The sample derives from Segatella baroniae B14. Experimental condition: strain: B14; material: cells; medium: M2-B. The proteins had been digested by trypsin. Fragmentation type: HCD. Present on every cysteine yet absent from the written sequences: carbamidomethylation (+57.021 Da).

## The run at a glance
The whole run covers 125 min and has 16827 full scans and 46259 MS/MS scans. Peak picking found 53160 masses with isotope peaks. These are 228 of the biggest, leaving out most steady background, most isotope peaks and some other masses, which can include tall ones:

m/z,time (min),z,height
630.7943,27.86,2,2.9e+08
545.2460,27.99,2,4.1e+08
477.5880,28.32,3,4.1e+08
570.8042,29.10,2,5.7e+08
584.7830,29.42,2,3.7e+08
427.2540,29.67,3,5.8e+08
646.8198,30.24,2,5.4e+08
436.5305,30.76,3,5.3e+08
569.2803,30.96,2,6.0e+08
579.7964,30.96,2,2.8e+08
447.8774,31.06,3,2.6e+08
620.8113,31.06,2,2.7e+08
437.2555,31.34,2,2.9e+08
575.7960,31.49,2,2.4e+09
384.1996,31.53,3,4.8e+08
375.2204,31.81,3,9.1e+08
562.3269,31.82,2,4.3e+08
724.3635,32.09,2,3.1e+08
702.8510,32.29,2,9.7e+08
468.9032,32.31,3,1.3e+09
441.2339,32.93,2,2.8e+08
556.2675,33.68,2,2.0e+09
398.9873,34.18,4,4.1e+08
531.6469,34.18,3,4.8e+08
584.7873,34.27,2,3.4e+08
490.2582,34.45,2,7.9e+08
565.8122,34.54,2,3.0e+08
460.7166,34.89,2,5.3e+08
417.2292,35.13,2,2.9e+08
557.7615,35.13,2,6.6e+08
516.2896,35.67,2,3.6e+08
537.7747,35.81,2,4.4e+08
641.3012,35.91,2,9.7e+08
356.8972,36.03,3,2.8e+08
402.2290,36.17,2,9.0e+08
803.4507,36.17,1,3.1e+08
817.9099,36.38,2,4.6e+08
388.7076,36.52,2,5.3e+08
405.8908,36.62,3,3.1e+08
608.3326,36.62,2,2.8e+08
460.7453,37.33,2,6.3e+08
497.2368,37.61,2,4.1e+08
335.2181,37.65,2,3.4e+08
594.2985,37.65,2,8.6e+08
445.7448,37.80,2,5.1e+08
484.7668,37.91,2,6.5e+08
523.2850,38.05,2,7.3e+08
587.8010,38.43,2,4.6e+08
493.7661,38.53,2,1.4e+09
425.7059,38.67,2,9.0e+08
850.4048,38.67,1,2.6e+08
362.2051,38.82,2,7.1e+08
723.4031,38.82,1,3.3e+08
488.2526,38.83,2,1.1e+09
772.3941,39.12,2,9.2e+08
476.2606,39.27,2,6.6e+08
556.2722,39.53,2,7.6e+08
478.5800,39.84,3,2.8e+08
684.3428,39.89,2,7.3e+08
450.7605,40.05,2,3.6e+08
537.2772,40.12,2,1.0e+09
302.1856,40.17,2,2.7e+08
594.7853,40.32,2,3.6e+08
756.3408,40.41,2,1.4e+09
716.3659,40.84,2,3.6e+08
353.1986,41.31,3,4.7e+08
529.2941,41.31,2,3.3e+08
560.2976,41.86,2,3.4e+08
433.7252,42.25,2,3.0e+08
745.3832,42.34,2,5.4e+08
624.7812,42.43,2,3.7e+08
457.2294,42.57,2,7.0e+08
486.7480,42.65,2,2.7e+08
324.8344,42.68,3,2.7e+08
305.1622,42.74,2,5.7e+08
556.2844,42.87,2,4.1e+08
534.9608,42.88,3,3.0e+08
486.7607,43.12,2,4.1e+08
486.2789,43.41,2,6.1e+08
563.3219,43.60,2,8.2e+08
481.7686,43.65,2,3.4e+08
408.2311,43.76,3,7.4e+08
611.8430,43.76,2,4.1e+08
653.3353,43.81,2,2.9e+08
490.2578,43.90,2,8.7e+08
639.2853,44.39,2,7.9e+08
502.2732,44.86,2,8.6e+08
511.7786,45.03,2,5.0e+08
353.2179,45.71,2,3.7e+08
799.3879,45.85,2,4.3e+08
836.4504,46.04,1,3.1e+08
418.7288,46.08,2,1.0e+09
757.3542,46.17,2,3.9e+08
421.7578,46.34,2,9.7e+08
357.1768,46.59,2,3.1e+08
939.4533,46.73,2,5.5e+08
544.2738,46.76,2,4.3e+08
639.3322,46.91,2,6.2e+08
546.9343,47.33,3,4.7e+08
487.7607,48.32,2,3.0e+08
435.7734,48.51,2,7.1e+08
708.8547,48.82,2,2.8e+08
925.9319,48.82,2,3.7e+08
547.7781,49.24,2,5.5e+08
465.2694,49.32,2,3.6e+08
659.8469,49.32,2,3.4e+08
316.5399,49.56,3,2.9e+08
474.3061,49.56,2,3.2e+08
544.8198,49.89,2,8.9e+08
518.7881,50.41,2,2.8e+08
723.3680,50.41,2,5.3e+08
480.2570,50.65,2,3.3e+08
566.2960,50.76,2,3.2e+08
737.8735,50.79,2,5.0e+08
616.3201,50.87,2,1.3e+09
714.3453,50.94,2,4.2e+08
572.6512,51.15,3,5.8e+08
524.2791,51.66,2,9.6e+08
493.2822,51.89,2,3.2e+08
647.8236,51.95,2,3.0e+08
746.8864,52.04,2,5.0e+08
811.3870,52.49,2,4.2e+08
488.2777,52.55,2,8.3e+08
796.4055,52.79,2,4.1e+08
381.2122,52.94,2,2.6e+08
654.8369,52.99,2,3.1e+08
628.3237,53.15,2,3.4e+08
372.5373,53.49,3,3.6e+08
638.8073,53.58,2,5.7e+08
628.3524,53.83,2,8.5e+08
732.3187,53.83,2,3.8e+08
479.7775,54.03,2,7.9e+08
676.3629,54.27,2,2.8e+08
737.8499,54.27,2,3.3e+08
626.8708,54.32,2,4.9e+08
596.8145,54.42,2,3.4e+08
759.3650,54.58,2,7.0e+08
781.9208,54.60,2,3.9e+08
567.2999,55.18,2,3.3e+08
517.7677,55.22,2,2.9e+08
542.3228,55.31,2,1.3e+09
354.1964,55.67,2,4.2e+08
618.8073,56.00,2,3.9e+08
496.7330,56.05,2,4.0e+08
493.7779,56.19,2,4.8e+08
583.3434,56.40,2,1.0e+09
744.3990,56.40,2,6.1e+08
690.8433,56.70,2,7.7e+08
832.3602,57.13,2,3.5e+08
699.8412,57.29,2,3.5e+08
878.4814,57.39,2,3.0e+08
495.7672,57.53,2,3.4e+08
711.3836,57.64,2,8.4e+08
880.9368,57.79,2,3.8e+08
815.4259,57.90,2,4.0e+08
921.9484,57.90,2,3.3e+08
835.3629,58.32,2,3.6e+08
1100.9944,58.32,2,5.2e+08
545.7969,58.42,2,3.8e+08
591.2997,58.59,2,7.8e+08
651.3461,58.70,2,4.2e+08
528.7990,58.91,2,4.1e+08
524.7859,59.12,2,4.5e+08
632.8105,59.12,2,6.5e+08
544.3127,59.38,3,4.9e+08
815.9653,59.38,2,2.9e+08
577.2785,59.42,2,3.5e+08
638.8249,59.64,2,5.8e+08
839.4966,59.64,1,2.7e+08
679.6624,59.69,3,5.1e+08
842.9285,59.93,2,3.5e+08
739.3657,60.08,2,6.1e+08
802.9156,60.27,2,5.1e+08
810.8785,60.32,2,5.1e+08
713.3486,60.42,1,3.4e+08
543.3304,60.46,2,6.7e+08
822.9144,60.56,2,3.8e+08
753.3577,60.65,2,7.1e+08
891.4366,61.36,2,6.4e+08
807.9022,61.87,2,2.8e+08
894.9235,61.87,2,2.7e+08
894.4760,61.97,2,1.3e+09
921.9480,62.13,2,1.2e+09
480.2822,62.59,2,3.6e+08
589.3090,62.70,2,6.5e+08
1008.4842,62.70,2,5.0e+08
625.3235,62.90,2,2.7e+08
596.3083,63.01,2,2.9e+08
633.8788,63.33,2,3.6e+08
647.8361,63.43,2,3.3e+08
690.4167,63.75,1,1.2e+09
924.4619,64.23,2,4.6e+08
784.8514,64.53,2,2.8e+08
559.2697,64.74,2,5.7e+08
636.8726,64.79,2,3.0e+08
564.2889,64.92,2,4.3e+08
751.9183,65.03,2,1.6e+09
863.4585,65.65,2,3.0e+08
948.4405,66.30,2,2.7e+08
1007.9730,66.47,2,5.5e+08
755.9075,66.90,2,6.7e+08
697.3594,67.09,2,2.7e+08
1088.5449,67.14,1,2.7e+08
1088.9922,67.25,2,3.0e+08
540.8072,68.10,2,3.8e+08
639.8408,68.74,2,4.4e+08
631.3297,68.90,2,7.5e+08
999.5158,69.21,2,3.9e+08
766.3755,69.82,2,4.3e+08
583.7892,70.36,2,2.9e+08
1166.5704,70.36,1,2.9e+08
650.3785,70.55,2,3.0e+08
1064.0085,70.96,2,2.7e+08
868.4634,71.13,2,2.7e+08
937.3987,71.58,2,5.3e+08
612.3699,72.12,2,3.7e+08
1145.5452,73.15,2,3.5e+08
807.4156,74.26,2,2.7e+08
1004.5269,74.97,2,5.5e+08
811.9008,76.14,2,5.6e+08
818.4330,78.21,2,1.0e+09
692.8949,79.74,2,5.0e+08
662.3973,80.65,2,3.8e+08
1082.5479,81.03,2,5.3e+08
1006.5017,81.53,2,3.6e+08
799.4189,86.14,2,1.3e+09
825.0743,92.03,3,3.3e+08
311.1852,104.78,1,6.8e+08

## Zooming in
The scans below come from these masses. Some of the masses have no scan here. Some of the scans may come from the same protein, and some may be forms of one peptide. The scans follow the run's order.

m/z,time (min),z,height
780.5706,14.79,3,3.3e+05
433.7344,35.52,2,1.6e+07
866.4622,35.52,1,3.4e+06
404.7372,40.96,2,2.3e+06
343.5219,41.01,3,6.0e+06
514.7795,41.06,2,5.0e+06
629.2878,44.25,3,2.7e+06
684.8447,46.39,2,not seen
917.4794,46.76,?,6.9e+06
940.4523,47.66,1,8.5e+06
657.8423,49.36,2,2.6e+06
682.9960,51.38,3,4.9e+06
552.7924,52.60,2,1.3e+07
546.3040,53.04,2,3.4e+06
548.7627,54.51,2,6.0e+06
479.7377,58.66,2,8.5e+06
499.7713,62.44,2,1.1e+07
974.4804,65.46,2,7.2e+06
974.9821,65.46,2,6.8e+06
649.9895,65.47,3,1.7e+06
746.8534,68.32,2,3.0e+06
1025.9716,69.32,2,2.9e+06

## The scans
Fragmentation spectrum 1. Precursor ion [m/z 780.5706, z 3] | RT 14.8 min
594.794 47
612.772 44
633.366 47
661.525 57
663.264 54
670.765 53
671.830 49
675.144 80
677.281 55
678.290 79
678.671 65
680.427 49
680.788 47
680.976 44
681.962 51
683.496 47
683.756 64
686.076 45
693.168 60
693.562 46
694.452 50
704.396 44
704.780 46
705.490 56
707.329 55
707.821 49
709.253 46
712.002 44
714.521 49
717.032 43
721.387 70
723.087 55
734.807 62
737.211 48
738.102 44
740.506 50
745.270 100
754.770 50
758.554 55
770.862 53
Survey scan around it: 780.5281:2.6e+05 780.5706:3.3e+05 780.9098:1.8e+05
Fragment assignments: none
Leading candidate: not identified

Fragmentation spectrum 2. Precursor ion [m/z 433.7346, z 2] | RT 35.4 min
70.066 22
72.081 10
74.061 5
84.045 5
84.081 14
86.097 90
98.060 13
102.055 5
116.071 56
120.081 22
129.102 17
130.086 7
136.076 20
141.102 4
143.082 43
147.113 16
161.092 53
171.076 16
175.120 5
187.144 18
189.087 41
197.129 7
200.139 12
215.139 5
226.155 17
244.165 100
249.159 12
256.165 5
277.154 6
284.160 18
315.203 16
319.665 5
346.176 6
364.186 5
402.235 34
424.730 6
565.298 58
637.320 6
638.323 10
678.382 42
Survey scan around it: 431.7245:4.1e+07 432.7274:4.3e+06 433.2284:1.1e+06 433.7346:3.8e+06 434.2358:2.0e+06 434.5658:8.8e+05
Fragment assignments:
147.113 y1 +K
244.165 y2 +P
315.203 y3 +A
402.235 y4 +S
565.298 y5 +Y
678.382 y6 +L
189.087 b2 +ST
129.102 y1-H2O
130.086 y1-NH3
226.155 y2-H2O
171.076 b2-H2O
284.160 b3-H2O
161.092 a2
424.730 precursor-H2O 2+
187.144 TL-CO internal
197.129 TL-H2O internal
215.139 TL internal
249.159 LY-CO internal
277.154 LY internal
346.176 LYS-H2O internal
364.186 LYS internal
70.066 Imm-P
74.061 Imm-T
84.081 Imm-K-NH3
86.097 Imm-L/I
136.076 Imm-Y
Leading candidate: STLYSAPK, 0.99

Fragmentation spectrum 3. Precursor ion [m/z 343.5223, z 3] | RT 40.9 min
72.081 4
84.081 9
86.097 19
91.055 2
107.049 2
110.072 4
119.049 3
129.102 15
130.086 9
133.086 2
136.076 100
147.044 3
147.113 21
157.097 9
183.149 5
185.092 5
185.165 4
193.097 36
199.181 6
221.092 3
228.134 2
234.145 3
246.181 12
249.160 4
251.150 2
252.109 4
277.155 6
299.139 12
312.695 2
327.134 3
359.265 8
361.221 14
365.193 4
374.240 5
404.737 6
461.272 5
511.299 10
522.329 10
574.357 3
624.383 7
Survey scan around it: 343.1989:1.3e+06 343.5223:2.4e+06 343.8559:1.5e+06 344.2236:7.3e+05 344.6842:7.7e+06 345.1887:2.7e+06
Fragment assignments:
147.113 y1 +K
374.240 y3 +NL
511.299 y4 +H
624.383 y5 +L
312.695 y5 2+
361.221 y6 2+ +P
404.737 y7 2+ +S
221.092 b2 +GY
129.102 y1-H2O
130.086 y1-NH3
193.097 a2
157.097 SP-CO internal
185.092 SP internal
228.134 NL internal
251.150 LH internal
252.109 HN internal
365.193 LHN internal
84.081 Imm-K-NH3
86.097 Imm-L/I
110.072 Imm-H
136.076 Imm-Y
Leading candidate: GYSPLHNLK, 0.99

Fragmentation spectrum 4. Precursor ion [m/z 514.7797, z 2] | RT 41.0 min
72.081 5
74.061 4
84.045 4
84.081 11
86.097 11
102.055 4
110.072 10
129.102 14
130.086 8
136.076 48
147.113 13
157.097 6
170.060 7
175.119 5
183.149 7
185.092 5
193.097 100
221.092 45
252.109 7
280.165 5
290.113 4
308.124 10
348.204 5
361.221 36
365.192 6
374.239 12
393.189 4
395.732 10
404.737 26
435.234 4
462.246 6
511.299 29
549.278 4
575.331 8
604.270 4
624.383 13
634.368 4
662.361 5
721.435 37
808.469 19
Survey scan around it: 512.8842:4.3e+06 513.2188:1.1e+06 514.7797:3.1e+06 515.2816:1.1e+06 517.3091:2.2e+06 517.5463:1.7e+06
The same neutral mass as scan 3, at another charge and at about the same time. The peaks in common include that scan's b2, y1, y3, y4, y5, y6 2+ and y7 2+.
Fragment assignments:
147.113 y1 +K
374.239 y3 +NL
511.299 y4 +H
624.383 y5 +L
721.435 y6 +P
361.221 y6 2+
808.469 y7 +S
404.737 y7 2+
221.092 b2 +GY
308.124 b3 +S
129.102 y1-H2O
130.086 y1-NH3
395.732 y7-H2O 2+
290.113 b3-H2O
193.097 a2
157.097 SP-CO internal
185.092 SP internal
252.109 HN internal
348.204 PLH internal
365.192 LHN internal
435.234 SPLH internal
462.246 PLHN internal
575.331 PLHNL internal
84.081 Imm-K-NH3
86.097 Imm-L/I
110.072 Imm-H
136.076 Imm-Y
Leading candidate: GYSPLHNLK, 0.99

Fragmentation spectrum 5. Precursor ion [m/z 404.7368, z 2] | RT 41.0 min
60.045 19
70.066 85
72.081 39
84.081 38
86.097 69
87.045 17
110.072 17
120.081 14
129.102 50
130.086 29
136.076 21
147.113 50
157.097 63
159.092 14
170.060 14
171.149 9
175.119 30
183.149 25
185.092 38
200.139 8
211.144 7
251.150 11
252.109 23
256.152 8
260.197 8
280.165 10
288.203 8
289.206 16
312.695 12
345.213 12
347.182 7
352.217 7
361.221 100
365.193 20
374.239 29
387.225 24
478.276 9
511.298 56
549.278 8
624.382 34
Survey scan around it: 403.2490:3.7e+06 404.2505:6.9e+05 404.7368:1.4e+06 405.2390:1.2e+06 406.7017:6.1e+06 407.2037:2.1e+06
Compared with scan 4, this peptide measures about 220.09 Da lighter. Shared peaks include that scan's y1, y3, y4, y5 and y6 2+.
Fragment assignments:
147.113 y1 +K
260.197 y2 +L
374.239 y3 +N
511.298 y4 +H
256.152 y4 2+
624.382 y5 +L
312.695 y5 2+
361.221 y6 2+ +P
185.092 b2 +SP
549.278 b5 +LHN
129.102 y1-H2O
130.086 y1-NH3
280.165 b3-H2O
60.045 a1
157.097 a2
183.149 PL-CO internal
211.144 PL internal
251.150 LH internal
252.109 HN internal
365.193 LHN internal
478.276 LHNL internal
70.066 Imm-P
84.081 Imm-K-NH3
86.097 Imm-L/I
110.072 Imm-H
Leading candidate: SPLHNLK, 0.99

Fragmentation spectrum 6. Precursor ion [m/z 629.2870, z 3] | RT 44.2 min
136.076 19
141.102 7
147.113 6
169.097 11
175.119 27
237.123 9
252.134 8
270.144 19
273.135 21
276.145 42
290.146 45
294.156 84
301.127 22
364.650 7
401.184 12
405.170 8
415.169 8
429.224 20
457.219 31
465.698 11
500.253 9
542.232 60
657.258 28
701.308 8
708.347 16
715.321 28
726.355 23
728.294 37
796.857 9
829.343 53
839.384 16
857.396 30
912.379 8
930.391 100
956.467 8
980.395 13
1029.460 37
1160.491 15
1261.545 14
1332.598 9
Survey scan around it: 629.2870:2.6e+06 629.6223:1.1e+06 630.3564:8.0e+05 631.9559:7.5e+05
Fragment assignments:
175.119 y1 +R
290.146 y2 +D
405.170 y3 +D
542.232 y4 +H
657.258 y5 +D
728.294 y6 +A
364.650 y6 2+
829.343 y7 +T
930.391 y8 +T
465.698 y8 2+
1029.460 y9 +V
1160.491 y10 +M
1261.545 y11 +T
715.321 y13 2+ +PA
796.857 y14 2+ +Y
294.156 b3 +GVH
457.219 b4 +Y
726.355 b7 +PAT
857.396 b8 +M
956.467 b9 +V
912.379 y8-H2O
276.145 b3-H2O
708.347 b7-H2O
839.384 b8-H2O
429.224 a4
141.102 PA-CO internal
169.097 PA internal
252.134 PAT-H2O internal
270.144 PAT internal
273.135 HY-CO internal
301.127 HY internal
401.184 PATM internal
500.253 PATMV internal
136.076 Imm-Y
Leading candidate: GVHYPATMVTTADHDDR, 0.99

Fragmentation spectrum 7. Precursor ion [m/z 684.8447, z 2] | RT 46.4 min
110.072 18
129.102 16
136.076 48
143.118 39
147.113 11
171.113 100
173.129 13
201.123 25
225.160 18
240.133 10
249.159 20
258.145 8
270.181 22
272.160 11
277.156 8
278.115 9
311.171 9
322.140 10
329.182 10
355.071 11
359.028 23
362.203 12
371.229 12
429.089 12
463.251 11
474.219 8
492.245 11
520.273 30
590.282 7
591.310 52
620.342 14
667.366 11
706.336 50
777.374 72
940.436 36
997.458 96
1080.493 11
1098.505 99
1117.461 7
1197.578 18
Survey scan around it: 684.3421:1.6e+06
Fragment assignments: none
Leading candidate: no reliable match
Some peaks fit a peptide that may have been co-isolated: VAVTGYADAGTGSAK/2 at m/z 684.34, with y1 147.113, b2 171.113, b3 270.181, y4 362.203, b4 371.229, y5 463.251, y6 520.273, b6 591.310, y8 706.336, b8 777.374, y10 940.436, y11 997.458, y12 1098.505, y13 1197.578

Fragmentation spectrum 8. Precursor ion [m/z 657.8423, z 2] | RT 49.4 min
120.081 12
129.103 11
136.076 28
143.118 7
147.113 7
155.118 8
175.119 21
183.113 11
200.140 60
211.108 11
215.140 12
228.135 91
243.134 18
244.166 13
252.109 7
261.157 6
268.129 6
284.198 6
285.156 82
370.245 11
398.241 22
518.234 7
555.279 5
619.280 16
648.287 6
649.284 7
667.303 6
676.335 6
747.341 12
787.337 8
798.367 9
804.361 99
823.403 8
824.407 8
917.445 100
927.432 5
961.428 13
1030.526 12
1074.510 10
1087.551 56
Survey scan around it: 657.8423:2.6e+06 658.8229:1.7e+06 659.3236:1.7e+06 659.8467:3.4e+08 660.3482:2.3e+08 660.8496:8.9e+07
Fragment assignments: none
Leading candidate: none found

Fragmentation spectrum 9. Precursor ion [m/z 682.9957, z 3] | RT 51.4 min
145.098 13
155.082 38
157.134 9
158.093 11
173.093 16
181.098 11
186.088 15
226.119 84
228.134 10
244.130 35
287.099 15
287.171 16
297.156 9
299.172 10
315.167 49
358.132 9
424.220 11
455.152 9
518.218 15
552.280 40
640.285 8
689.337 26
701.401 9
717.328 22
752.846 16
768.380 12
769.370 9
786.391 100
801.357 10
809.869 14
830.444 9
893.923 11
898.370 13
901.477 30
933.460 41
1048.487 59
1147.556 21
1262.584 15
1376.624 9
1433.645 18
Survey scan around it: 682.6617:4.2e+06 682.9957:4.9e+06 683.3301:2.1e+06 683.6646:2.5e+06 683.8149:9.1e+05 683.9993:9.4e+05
Fragment assignments: none
Leading candidate: no confident match

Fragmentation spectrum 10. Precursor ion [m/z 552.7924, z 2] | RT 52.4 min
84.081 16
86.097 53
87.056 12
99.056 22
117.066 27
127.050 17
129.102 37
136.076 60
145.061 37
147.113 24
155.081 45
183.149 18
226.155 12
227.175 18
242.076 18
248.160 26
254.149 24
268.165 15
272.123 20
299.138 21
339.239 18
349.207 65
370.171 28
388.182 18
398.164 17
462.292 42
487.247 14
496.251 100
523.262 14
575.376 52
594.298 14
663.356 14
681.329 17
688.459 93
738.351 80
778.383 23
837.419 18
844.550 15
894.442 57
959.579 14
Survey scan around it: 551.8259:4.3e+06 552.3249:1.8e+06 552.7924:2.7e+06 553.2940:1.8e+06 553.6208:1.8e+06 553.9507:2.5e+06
Fragment assignments:
523.262 y5
594.298 y6 +A
681.329 y7 +S
738.351 y8 +G
837.419 y9 +V
894.442 y10 +G
496.251 y11 2+ +P
268.165 b3 +LPG
487.247 y11-H2O 2+
183.149 a2
254.149 PGV internal
86.097 Imm-L/I
Leading candidate: LPGVGSASFGGR, 0.99
Further peaks fit a co-eluting peptide: GSNGVILITTK/2 at m/z 551.83, with b2 145.061, y1 147.113, y2 248.160, y3 349.207, y4 462.292, y5 575.376, y6 688.459, y8 844.550

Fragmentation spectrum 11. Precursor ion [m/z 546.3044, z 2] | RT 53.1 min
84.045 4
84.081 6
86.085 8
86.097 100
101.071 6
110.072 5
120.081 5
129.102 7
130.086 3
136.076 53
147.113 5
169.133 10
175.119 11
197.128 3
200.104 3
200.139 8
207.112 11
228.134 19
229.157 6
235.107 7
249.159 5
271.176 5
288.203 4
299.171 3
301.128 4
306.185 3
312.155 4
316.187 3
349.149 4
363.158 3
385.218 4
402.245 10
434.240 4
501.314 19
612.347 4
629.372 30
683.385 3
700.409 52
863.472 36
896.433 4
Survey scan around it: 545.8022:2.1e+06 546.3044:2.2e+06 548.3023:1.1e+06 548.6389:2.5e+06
Fragment assignments:
175.119 y1 +R
288.203 y2 +L
402.245 y3 +N
501.314 y4 +V
629.372 y5 +Q
700.409 y6 +A
863.472 y7 +Y
228.134 b3 +GGI
271.176 y2-NH3
385.218 y3-NH3
612.347 y5-NH3
683.385 y6-NH3
200.139 a3
200.104 AQ internal
207.112 YA-CO internal
235.107 YA internal
299.171 AQV internal
84.045 Imm-Q-NH3
86.097 Imm-L/I
101.071 Imm-Q
136.076 Imm-Y
Leading candidate: GGIYAQVNLR with an M+1 precursor, 0.99

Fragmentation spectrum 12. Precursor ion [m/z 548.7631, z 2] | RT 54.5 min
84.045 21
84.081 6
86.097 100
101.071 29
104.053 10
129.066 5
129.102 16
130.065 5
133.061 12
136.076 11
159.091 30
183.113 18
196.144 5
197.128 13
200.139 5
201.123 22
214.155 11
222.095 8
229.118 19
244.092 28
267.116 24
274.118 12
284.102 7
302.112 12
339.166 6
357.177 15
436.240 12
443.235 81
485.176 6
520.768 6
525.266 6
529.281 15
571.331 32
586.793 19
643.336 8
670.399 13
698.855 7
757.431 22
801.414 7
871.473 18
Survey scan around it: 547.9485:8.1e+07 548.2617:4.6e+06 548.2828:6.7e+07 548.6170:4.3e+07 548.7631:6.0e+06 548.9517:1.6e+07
Fragment assignments:
525.266 y4
801.414 y6 +YL
129.102 y1-H2O
267.116 a2
84.081 Imm-K-NH3
86.097 Imm-L/I
104.053 Imm-M
136.076 Imm-Y
Leading candidate: MYYLTNYK with an M+1 precursor, 0.55

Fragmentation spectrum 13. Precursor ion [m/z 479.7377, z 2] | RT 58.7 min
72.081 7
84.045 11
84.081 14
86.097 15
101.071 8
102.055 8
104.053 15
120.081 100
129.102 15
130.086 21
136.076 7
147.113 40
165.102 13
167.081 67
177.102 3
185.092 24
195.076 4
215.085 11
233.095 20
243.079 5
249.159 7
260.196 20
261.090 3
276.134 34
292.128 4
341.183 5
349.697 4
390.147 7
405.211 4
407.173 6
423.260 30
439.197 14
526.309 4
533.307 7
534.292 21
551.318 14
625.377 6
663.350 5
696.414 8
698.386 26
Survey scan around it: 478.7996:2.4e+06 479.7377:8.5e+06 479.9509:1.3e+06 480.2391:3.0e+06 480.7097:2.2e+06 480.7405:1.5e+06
Fragment assignments:
147.113 y1 +K
260.196 y2 +L
423.260 y3 +Y
551.318 y4 +Q
698.386 y5 +F
349.697 y5 2+
261.090 b2 +EM
129.102 y1-H2O
130.086 y1-NH3
533.307 y4-H2O
534.292 y4-NH3
341.183 y5-NH3 2+
243.079 b2-H2O
390.147 b3-H2O
102.055 a1
233.095 a2
276.134 FQ internal
292.128 QY internal
405.211 QYL internal
407.173 MFQ internal
439.197 FQY internal
84.045 Imm-E-H2O
84.081 Imm-K-NH3
86.097 Imm-L/I
101.071 Imm-Q
104.053 Imm-M
120.081 Imm-F
136.076 Imm-Y
Leading candidate: EMFQYLK, 0.99

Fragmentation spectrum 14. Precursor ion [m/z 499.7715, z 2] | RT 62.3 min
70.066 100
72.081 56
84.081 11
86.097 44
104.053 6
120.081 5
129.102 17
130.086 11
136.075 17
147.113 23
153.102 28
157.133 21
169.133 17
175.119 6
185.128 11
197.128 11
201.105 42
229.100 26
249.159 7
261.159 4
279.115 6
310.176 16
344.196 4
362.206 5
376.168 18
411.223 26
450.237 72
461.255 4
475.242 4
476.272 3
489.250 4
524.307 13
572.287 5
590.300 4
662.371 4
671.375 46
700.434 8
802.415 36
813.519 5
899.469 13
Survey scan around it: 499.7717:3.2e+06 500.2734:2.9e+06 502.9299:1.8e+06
Fragment assignments:
147.113 y1 +K
310.176 y2 +Y
411.223 y3 +T
524.307 y4 +I
671.375 y5 +F
802.415 y6 +M
899.469 y7 +P
450.237 y7 2+
197.128 b2 +VP
129.102 y1-H2O
130.086 y1-NH3
169.133 a2
201.105 PM-CO internal
229.100 PM internal
261.159 FI internal
279.115 MF internal
344.196 FIT-H2O internal
362.206 FIT internal
376.168 PMF internal
489.250 PMFI internal
590.300 PMFIT internal
70.066 Imm-P
72.081 Imm-V
84.081 Imm-K-NH3
86.097 Imm-L/I
104.053 Imm-M
120.081 Imm-F
136.075 Imm-Y
Leading candidate: VPMFITYK, 0.99

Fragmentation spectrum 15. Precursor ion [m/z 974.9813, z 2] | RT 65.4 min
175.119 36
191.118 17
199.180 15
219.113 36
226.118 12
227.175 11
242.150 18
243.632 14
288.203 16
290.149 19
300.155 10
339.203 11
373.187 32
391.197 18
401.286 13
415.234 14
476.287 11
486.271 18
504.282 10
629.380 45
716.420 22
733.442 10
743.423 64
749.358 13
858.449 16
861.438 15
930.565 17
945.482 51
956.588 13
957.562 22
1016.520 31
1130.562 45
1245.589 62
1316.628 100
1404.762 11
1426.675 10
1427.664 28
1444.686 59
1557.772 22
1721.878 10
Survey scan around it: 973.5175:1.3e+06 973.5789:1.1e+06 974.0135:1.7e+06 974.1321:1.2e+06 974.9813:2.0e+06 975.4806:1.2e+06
Fragment assignments:
175.119 y1 +R
288.203 y2 +I
401.286 y3 +L
629.380 y5 +PM
743.423 y6 +N
858.449 y7 +D
945.482 y8 +S
1016.520 y9 +A
1130.562 y10 +N
1245.589 y11 +D
1316.628 y12 +A
1444.686 y13 +Q
1557.772 y14 +L
219.113 b2 +FA
290.149 b3 +A
391.197 b4 +T
504.282 b5 +L
1426.675 y13-H2O
1427.664 y13-NH3
373.187 b4-H2O
486.271 b5-H2O
191.118 a2
476.287 a5
199.180 LI-CO internal
227.175 LI internal
242.150 LQ internal
Leading candidate: FAATLQADNASDNPMLIR with an M+1 precursor, 0.99

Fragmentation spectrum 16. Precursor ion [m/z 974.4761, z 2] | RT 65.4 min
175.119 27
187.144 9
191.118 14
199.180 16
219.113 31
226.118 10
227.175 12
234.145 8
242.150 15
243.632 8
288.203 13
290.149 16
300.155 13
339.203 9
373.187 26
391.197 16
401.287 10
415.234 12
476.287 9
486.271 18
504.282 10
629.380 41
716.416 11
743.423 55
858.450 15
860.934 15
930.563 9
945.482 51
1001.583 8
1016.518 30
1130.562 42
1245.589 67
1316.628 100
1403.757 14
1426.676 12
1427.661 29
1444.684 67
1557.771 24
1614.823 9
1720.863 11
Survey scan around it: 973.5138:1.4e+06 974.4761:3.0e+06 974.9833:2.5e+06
Fragment assignments:
175.119 y1 +R
288.203 y2 +I
401.287 y3 +L
629.380 y5 +PM
743.423 y6 +N
858.450 y7 +D
945.482 y8 +S
1016.518 y9 +A
1130.562 y10 +N
1245.589 y11 +D
1316.628 y12 +A
1444.684 y13 +Q
1557.771 y14 +L
219.113 b2 +FA
290.149 b3 +A
391.197 b4 +T
504.282 b5 +L
1426.676 y13-H2O
1427.661 y13-NH3
373.187 b4-H2O
486.271 b5-H2O
191.118 a2
476.287 a5
199.180 LI-CO internal
227.175 LI internal
242.150 LQ internal
Leading candidate: FAATLQADNASDNPMLIR, 0.90

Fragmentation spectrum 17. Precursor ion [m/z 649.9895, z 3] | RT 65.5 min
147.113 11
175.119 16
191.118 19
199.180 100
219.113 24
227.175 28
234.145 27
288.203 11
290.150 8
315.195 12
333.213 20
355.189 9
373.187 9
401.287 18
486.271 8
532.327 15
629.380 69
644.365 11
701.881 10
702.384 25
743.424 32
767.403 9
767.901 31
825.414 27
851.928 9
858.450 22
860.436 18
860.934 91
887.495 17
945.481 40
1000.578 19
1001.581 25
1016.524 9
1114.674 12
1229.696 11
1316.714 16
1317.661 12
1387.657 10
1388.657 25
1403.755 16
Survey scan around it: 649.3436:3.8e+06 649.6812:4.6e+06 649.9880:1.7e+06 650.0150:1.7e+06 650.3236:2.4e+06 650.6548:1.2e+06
Same neutral mass as scan 16, at another charge and at about the same time. The peaks in common include that scan's y1, y2, y3, y5, y6, y7, y8 and y9.
Fragment assignments:
175.119 y1 +R
288.203 y2 +I
401.287 y3 +L
532.327 y4 +M
629.380 y5 +P
315.195 y5 2+
743.424 y6 +N
858.450 y7 +D
945.481 y8 +S
1016.524 y9 +A
219.113 b2 +FA
290.150 b3 +A
373.187 b4-H2O
486.271 b5-H2O
191.118 a2
Leading candidate: FAATLQADNASDNPMLIR, 0.99
Further peaks fit a co-eluting peptide: LIADMSSDILSRPVDVSK/3 at m/z 649.35, with y1 147.113, b2 227.175, y2 234.145, y3 333.213, y6 644.365, y8 887.495, y9 1000.578

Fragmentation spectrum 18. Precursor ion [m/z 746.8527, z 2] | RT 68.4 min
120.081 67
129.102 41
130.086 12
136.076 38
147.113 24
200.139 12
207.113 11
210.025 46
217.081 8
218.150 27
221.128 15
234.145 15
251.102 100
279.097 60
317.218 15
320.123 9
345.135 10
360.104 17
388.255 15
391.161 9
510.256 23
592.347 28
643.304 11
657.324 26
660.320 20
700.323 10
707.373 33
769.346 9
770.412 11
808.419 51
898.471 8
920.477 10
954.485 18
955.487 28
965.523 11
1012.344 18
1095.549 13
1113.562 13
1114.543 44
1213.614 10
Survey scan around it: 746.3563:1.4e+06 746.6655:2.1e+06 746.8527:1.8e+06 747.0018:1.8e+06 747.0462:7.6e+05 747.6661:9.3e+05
Fragment assignments:
147.113 y1 +K
234.145 y2 +S
510.256 y4 +FE
657.324 y5 +F
770.412 y6 +I
898.471 y7 +Q
1114.543 y9 +SE
1213.614 y10 +V
279.097 b2 +DY
129.102 y1-H2O
130.086 y1-NH3
251.102 a2
217.081 SE internal
120.081 Imm-F
136.076 Imm-Y
Leading candidate: DYVSEQIFFESK with an M+1 precursor, 0.99

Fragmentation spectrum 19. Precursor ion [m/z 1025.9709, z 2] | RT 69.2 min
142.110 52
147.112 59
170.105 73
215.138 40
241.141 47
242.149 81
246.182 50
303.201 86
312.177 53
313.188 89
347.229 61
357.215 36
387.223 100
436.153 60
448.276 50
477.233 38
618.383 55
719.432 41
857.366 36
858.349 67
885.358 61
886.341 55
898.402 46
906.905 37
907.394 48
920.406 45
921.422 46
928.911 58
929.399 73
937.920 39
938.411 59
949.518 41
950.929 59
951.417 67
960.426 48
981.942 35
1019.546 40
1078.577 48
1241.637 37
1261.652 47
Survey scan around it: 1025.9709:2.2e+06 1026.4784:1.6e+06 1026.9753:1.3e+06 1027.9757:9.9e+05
Fragment assignments: none
Leading candidate: none found

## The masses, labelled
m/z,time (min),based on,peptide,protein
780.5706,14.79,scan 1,no label,-
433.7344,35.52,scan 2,STLYSAPK,pep
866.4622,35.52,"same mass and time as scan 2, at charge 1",STLYSAPK,pep
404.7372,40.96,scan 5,SPLHNLK,pep
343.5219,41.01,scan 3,GYSPLHNLK,pep
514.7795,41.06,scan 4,GYSPLHNLK,pep
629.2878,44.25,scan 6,GVHYPATMVTTADHDDR,pep
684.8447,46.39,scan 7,no label,-
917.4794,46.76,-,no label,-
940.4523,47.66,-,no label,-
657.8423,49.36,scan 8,no label,-
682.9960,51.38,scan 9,no label,-
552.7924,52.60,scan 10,LPGVGSASFGGR,pep
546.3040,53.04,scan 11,GGIYAQVNLR with an M+1 precursor,pep
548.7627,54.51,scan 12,MYYLTNYK with an M+1 precursor (uncertain),"pep, if the peptide is right"
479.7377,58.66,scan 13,EMFQYLK,pep
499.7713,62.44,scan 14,VPMFITYK,pep
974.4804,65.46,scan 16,FAATLQADNASDNPMLIR,pep
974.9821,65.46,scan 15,FAATLQADNASDNPMLIR with an M+1 precursor,pep
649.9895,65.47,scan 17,FAATLQADNASDNPMLIR,pep
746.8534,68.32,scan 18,DYVSEQIFFESK with an M+1 precursor,pep
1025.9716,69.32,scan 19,no label,-

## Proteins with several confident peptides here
- Scans 2, 3, 4, 5, 6, 10, 11, 13, 14, 15, 16, 17 and 18: 10 peptides of prolyl oligopeptidase (pep, D8DUI0, Segatella baroniae). These scans cover residues 384-395, 424-431, 438-449, 454-461, 499-508, 610-625, 627-643 and 652-669 of its 704 residues. Scan 12 may belong here too.